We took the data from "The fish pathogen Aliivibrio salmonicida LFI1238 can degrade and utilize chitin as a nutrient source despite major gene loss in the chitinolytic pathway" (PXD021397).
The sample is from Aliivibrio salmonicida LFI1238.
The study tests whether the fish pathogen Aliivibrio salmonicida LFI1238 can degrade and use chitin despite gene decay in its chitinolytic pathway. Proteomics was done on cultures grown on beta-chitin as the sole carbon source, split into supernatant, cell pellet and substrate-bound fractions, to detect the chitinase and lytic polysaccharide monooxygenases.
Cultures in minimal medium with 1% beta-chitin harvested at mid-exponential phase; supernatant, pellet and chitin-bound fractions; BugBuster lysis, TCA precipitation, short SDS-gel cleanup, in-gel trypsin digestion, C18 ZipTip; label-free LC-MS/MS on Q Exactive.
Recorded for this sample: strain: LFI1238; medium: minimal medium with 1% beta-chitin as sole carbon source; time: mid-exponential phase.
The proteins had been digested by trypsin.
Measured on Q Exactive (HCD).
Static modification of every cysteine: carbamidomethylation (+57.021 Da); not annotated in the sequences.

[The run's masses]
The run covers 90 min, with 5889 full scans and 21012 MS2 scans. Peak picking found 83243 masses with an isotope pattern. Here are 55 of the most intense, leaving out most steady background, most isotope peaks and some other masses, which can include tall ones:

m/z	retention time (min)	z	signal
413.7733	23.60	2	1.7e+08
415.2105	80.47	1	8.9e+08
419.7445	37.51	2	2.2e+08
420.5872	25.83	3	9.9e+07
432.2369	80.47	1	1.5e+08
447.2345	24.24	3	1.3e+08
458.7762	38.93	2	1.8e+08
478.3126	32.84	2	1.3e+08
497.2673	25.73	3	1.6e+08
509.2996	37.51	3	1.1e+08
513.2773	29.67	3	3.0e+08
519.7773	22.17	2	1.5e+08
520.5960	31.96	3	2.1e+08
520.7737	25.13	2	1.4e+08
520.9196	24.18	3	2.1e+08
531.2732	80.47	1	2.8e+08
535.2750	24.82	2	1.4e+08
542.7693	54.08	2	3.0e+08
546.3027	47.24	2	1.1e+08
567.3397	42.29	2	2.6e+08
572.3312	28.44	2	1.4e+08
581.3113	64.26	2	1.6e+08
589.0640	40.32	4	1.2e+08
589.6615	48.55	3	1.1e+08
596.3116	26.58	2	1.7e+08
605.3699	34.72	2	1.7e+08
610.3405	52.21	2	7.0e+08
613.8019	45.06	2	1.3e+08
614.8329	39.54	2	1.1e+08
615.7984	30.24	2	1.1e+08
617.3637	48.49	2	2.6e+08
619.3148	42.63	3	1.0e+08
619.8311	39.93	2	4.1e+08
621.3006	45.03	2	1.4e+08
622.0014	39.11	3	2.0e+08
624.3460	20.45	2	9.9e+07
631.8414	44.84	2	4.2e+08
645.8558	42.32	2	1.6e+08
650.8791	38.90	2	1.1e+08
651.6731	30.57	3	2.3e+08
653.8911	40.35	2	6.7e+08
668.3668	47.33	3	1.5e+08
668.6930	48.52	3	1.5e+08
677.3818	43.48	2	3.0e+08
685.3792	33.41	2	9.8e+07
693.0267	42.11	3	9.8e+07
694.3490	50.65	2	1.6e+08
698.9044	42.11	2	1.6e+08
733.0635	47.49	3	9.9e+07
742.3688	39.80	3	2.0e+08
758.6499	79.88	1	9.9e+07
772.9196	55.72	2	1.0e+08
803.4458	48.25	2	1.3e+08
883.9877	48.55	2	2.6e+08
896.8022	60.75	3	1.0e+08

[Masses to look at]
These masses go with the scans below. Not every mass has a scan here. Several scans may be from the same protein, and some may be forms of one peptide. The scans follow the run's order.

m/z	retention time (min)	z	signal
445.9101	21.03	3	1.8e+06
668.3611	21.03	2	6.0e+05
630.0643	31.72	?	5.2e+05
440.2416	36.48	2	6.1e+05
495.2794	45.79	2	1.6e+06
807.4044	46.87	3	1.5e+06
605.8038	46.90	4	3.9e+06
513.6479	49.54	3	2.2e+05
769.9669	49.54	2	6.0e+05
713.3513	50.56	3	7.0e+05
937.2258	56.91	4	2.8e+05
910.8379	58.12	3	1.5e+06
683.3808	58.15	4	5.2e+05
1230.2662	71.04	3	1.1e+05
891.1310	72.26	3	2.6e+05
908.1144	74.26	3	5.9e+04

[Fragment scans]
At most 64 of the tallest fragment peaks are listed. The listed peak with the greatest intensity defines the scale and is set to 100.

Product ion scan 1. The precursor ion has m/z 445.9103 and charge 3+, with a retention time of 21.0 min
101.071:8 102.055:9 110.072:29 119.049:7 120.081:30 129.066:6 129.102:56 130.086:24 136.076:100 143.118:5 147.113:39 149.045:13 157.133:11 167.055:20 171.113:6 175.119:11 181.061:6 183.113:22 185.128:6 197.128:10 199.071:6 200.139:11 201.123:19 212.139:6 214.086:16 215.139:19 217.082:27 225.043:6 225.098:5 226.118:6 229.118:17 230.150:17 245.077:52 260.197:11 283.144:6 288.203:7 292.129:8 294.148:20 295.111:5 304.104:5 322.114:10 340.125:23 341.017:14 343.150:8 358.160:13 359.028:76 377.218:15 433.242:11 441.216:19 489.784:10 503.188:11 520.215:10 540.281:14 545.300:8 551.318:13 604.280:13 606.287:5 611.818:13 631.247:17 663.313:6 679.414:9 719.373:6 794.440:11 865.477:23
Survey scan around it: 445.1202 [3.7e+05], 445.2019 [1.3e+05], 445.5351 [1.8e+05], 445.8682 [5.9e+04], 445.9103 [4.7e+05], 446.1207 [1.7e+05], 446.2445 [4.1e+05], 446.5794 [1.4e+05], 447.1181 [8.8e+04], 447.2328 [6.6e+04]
Candidate peptides: {"LDEIADKYQIK": "very high, 99%"}
Interpreted peaks:
- imm Q, 101.071
- imm E, 102.055
- y1-H2O, 129.102
- y1-NH3, 130.086
- imm Y, 136.076
- y1, 147.113
- a2, 201.123
- b2, 229.118
- y2, 260.197
- b3, 358.160
- y7++, 433.242
- y8++, 489.784
- y9-H2O++, 545.300
- y4, 551.318
- y10++, 611.818
- y5, 679.414
- y6, 794.440
- y7, 865.477
Probable second peptide in the scan: DSHYQVYFM(ox)K/3 at m/z 445.20, with y2 294.148, b3 340.125, y3 441.216, b4 503.188, y4 604.280, b5 631.247

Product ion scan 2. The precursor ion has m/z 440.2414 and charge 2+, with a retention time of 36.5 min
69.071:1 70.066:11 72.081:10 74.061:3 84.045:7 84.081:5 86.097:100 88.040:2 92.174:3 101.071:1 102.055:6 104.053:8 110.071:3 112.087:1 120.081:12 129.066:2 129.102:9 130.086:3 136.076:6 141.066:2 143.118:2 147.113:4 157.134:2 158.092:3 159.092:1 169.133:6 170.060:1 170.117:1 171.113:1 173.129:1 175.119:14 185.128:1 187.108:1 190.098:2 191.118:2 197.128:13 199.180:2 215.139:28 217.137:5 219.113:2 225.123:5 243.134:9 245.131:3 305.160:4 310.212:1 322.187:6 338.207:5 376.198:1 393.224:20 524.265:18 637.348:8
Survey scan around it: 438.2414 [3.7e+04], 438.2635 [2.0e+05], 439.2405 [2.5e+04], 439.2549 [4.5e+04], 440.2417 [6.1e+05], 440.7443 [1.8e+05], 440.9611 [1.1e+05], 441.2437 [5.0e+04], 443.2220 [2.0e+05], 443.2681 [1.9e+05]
Candidate peptides: {"ELLMAFR": "very high, 99%"}
Interpreted peaks:
- imm E-H2O, 84.045
- imm L/I, 86.097
- a1, 102.055
- imm M, 104.053
- imm R-NH3, 112.087
- imm F, 120.081
- y1-NH3, 158.092
- y1, 175.119
- internal AF-CO, 191.118
- a2, 215.139
- internal LM-CO, 217.137
- internal AF, 219.113
- b2-H2O, 225.123
- b2, 243.134
- internal LM, 245.131
- y2-NH3, 305.160
- y2, 322.187
- b3-H2O, 338.207
- y3-NH3, 376.198
- y3, 393.224
- y4, 524.265
- y5, 637.348

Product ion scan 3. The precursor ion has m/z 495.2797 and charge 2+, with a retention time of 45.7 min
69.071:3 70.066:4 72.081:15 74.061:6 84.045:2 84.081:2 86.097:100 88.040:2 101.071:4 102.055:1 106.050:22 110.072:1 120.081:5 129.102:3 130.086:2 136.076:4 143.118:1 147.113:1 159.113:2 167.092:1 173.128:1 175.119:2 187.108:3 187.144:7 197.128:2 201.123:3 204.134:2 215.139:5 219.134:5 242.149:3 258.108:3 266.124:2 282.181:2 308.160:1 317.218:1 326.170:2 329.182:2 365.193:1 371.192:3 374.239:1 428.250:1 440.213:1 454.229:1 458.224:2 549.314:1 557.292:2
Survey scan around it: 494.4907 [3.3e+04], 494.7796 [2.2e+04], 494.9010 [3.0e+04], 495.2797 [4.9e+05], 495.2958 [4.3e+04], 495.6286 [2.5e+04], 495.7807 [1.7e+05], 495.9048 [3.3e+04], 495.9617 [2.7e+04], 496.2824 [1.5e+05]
Candidate peptides: {"VSLQELTIS": "very high, 99%"}
Interpreted peaks:
- imm V, 72.081
- imm T, 74.061
- imm E-H2O, 84.045
- imm L/I, 86.097
- y1-H2O, 88.040
- imm Q, 101.071
- imm E, 102.055
- y1, 106.050
- a2, 159.113
- b2, 187.108
- internal LT-CO, 187.144
- internal LT-H2O, 197.128
- y2-H2O, 201.123
- internal LT, 215.139
- y2, 219.134
- internal LQ, 242.149
- internal QE, 258.108
- b3-H2O, 282.181
- internal SLQ, 329.182
- internal LQE, 371.192
- b4, 428.250
- internal SLQE, 458.224
- b5, 557.292

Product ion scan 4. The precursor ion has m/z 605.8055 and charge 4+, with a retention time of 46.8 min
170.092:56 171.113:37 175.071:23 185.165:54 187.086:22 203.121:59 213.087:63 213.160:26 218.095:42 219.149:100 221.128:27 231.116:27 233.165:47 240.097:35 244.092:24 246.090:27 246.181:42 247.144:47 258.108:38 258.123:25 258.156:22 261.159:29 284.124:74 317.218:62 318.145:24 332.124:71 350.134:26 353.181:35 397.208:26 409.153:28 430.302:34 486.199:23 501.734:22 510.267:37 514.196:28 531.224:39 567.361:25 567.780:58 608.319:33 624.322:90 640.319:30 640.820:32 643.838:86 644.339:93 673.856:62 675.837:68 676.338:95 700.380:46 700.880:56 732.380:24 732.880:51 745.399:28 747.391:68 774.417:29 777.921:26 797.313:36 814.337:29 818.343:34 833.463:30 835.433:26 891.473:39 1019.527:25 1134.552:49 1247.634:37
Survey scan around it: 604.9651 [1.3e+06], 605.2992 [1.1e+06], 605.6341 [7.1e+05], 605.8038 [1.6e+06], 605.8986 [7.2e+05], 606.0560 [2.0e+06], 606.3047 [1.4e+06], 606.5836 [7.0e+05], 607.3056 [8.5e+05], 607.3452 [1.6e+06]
Candidate peptides: {"NMNGLPDALFVIDADHEHIAVK selected as M+1": "high, 90%"}
Interpreted peaks:
- a2, 218.095
- b2, 246.090
- y2, 246.181
- internal PDA, 284.124
- y3, 317.218
- internal LPDA, 397.208
- y4, 430.302
- y9++, 510.267
- y5, 567.361
- y10++, 567.780
- y11++, 624.322
- y12++, 673.856
- y13++, 747.391
- y7, 833.463
- y9, 1019.527
- y10, 1134.552
- y11, 1247.634

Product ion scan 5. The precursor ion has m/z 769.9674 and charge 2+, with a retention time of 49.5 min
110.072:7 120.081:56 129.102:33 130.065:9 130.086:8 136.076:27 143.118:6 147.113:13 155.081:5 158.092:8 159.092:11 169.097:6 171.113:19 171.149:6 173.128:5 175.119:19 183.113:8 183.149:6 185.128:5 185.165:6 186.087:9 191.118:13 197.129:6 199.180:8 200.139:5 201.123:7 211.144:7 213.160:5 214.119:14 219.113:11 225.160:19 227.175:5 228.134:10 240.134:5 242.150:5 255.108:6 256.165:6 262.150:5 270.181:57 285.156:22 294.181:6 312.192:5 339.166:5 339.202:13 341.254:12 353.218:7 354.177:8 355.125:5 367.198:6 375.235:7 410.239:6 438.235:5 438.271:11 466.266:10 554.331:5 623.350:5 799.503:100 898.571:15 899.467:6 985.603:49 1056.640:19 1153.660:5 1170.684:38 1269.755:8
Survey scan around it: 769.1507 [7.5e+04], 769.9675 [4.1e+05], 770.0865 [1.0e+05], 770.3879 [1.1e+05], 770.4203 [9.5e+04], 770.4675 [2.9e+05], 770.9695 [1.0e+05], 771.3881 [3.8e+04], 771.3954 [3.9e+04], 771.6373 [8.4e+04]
Candidate peptides: {"LGVVNASVPLTILSR": "very high, 99%"}
Interpreted peaks:
- a2, 143.118
- y1-NH3, 158.092
- b2, 171.113
- internal LS-CO, 173.128
- y1, 175.119
- internal LS-H2O, 183.113
- internal PL-CO, 183.149
- internal NA, 186.087
- internal VP, 197.129
- internal IL-CO, 199.180
- internal LS, 201.123
- internal PL, 211.144
- internal VN, 214.119
- internal IL, 227.175
- internal GVV, 256.165
- y2, 262.150
- b3, 270.181
- internal VNA, 285.156
- internal PLT-H2O, 294.181
- internal PLT, 312.192
- y3, 375.235
- b5-NH3, 466.266
- b6, 554.331
- b7-H2O, 623.350
- y7, 799.503
- y8, 898.571
- y9, 985.603
- y10, 1056.640
- y11-NH3, 1153.660
- y11, 1170.684
- y12, 1269.755

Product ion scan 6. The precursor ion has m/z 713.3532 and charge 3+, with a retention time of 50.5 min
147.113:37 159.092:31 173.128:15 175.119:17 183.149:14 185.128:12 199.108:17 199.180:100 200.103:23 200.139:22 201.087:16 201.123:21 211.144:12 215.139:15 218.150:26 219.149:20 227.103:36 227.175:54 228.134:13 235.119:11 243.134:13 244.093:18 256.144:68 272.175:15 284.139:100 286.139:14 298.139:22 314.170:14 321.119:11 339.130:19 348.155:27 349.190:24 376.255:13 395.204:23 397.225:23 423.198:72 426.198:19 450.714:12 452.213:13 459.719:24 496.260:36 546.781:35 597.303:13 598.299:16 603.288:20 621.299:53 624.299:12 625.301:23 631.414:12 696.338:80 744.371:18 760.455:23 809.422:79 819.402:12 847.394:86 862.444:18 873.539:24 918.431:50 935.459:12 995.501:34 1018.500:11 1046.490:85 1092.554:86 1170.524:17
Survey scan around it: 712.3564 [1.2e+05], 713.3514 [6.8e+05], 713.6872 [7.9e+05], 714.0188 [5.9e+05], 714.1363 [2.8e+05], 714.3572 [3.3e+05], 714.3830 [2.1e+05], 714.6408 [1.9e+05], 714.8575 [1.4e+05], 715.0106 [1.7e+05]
Candidate peptides: {"DGLHPTPEAQPWIAEFMAK": "very high, 99%"}
Interpreted peaks:
- y1, 147.113
- imm W, 159.092
- internal IA, 185.128
- internal PT, 199.108
- internal AQ, 200.103
- y2-H2O, 200.139
- internal EA, 201.087
- y2-NH3, 201.123
- y2, 218.150
- internal PE, 227.103
- internal HP, 235.119
- internal PW-CO, 256.144
- internal PW, 284.139
- b3, 286.139
- internal PEA, 298.139
- internal IAE, 314.170
- internal AEF, 348.155
- y3, 349.190
- a4, 395.204
- internal PWI, 397.225
- b4, 423.198
- internal PEAQ, 426.198
- b9-H2O++, 450.714
- b9++, 459.719
- y4, 496.260
- y9++, 546.781
- internal PWIAE, 597.303
- b6-H2O, 603.288
- b6, 621.299
- internal PTPEAQ, 624.299
- y5, 625.301
- y6, 696.338
- internal PWIAEF, 744.371
- y7, 809.422
- a8, 819.402
- b8, 847.394
- b9, 918.431
- y8, 995.501
- a10, 1018.500
- b10, 1046.490
- y9, 1092.554
Probable second peptide in the scan: IIFVDVHPETMNINENLIEAAITKK/4 at m/z 713.89, with b2 227.175, y3 376.255, y6 631.414, y7 760.455, y8 873.539

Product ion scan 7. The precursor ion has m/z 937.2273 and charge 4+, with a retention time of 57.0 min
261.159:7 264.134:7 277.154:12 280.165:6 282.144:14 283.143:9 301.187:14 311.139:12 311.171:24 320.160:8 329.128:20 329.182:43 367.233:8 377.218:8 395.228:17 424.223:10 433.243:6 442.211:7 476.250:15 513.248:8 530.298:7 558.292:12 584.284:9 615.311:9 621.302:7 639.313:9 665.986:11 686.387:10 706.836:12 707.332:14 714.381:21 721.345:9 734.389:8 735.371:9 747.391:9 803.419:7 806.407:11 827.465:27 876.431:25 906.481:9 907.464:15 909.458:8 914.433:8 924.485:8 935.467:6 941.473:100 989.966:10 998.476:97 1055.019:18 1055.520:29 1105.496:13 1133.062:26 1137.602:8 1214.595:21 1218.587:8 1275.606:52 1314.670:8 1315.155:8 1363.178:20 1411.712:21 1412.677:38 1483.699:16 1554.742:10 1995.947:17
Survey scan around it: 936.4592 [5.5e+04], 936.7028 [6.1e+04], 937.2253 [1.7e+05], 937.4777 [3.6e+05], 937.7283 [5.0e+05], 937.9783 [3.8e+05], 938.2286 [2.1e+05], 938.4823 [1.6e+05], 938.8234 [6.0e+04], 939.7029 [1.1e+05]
Candidate peptides: {"NTLFYLATPPSLYGVIPACLAAHGLNDESNGWKR": "very high, 99%"}
Interpreted peaks:
- internal LF, 261.159
- internal PPS-H2O, 264.134
- internal YL, 277.154
- internal PPS, 282.144
- internal FY-CO, 283.143
- a3, 301.187
- internal FY, 311.139
- b3-H2O, 311.171
- internal YGV, 320.160
- internal PAC, 329.128
- b3, 329.182
- internal GVIP, 367.233
- internal PPSL, 395.228
- internal LFY, 424.223
- internal LYGV, 433.243
- internal IPAC, 442.211
- b4, 476.250
- internal PACLA, 513.248
- internal PPSLY, 558.292
- internal PACLAA, 584.284
- internal PPSLYG, 615.311
- b5-H2O, 621.302
- b5, 639.313
- y18+++, 665.986
- y12++, 706.836
- y12++ isotope, 707.332
- b6-H2O, 734.389
- b6-NH3, 735.371
- y6, 747.391
- b7-NH3, 806.407
- y7, 876.431
- b8-NH3, 907.464
- y16++, 914.433
- b8, 924.485
- y26+++, 941.473
- y18-NH3++, 989.966
- y18++, 998.476
- y19++, 1055.019
- y19++ isotope, 1055.520
- y9, 1105.496
- y21++, 1133.062
- y22++, 1214.595
- y10, 1218.587
- y11, 1275.606
- y25++, 1363.178
- y26++, 1411.712
- y12, 1412.677
- y13, 1483.699
- y14, 1554.742
- y18, 1995.947

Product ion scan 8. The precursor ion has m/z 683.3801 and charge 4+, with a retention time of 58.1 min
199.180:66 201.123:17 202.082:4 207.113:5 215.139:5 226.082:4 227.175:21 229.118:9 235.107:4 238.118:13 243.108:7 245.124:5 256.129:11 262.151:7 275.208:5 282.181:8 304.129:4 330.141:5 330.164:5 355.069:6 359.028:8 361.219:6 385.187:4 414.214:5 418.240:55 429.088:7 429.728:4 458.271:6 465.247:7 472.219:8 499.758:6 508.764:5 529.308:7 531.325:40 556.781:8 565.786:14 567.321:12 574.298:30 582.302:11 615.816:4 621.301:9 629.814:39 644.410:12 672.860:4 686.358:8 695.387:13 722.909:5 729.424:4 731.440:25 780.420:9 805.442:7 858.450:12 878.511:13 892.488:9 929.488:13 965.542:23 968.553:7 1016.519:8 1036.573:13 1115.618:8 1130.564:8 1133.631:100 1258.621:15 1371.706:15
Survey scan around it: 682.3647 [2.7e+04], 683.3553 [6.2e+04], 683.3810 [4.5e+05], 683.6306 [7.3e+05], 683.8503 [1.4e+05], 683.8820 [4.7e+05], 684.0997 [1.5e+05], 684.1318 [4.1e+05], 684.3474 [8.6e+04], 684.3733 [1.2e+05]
Candidate peptides: {"LIPALYHLYASNQLPASFSILGVSR": "high, 90%"}
Interpreted peaks:
- a2, 199.180
- internal SI, 201.123
- internal SN, 202.082
- internal YA-CO, 207.113
- b2, 227.175
- internal YA, 235.107
- internal PAS-H2O, 238.118
- internal NQ, 243.108
- y2-NH3, 245.124
- internal PAS, 256.129
- y2, 262.151
- internal IPA, 282.181
- internal SNQ, 330.141
- y3, 361.219
- internal LYH, 414.214
- y4, 418.240
- y5, 531.325
- y11++, 567.321
- internal PALYH, 582.302
- y6, 644.410
- internal PALYHL, 695.387
- y7, 731.440
- y8, 878.511
- y9, 965.542
- y10, 1036.573
- y11-H2O, 1115.618
- y11, 1133.631

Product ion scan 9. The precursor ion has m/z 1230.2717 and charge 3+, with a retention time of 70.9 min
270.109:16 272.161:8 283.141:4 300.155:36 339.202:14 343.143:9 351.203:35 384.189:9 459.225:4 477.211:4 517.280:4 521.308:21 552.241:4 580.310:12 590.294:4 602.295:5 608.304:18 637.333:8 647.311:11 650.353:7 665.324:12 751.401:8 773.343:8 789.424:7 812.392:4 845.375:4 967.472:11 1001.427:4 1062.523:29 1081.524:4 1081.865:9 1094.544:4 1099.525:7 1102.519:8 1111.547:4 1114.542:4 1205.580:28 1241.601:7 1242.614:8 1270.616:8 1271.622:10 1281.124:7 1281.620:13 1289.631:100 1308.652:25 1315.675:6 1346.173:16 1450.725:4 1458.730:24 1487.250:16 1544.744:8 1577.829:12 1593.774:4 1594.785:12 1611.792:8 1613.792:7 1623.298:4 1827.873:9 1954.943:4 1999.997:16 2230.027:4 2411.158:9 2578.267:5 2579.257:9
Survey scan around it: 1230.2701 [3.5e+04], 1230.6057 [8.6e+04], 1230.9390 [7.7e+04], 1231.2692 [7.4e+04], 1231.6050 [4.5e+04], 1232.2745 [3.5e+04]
Candidate peptides: unknown

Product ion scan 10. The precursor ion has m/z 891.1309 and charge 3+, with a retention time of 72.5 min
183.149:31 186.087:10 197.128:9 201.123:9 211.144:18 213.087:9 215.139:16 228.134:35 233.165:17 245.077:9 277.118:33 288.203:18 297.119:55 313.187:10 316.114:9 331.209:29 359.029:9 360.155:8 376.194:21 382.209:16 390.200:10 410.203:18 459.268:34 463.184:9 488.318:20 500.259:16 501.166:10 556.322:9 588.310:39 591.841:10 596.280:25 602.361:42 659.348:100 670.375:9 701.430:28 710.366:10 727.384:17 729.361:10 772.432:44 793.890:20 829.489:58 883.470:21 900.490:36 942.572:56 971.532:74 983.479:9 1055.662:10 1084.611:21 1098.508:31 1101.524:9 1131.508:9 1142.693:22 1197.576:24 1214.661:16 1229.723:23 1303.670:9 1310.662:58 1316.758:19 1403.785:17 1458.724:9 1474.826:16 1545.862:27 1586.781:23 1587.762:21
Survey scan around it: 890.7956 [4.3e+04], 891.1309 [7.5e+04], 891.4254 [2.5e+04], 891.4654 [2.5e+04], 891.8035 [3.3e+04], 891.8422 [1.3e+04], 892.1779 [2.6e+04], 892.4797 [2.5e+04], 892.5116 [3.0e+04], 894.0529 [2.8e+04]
Candidate peptides: not identified

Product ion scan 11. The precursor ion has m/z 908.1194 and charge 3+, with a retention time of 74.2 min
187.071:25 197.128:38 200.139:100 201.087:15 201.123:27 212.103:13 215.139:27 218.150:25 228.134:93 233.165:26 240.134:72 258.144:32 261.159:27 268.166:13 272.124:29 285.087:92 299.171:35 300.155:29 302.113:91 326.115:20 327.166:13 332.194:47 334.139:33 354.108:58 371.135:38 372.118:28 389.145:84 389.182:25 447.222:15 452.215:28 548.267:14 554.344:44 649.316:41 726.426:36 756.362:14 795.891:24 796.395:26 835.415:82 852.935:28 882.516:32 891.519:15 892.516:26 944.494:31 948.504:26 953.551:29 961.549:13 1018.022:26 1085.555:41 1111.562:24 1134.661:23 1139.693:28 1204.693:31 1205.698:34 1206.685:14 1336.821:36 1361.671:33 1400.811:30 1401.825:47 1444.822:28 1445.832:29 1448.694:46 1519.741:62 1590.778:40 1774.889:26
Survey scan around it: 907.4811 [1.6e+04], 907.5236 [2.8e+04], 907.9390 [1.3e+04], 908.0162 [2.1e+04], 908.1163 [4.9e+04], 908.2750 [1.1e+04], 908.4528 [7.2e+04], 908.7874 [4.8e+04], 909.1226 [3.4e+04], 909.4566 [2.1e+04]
Candidate peptides: none found

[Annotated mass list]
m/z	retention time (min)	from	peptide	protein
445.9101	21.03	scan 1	LDEIADKYQIK	zwf
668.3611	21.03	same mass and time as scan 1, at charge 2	LDEIADKYQIK	zwf
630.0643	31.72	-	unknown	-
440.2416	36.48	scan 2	ELLMAFR	dnaJ
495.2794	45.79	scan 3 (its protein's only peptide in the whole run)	VSLQELTIS	Acyltransferase (B6EL87) (rests on one peptide)
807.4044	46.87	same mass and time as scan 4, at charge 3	NMNGLPDALFVIDADHEHIAVK selected as M+1	rpsB
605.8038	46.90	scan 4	NMNGLPDALFVIDADHEHIAVK selected as M+1	rpsB
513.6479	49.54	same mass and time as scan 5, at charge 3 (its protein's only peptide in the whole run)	LGVVNASVPLTILSR	fadJ (rests on one peptide)
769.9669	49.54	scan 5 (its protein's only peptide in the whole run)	LGVVNASVPLTILSR	fadJ (rests on one peptide)
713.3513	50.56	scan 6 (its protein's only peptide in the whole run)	DGLHPTPEAQPWIAEFMAK	Arylesterase (B6EQR1) (rests on one peptide)
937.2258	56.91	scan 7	NTLFYLATPPSLYGVIPACLAAHGLNDESNGWKR	zwf
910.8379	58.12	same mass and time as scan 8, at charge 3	LIPALYHLYASNQLPASFSILGVSR	zwf
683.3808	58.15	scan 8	LIPALYHLYASNQLPASFSILGVSR	zwf
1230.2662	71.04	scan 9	unknown	-
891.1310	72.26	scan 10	unknown	-
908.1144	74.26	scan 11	unknown	-

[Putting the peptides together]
- Scans 1, 7 and 8: 3 peptides of Glucose-6-phosphate 1-dehydrogenase (zwf, B6ERV7). These scans cover residues 23-47, 101-111 and 114-147 of its 500 residues.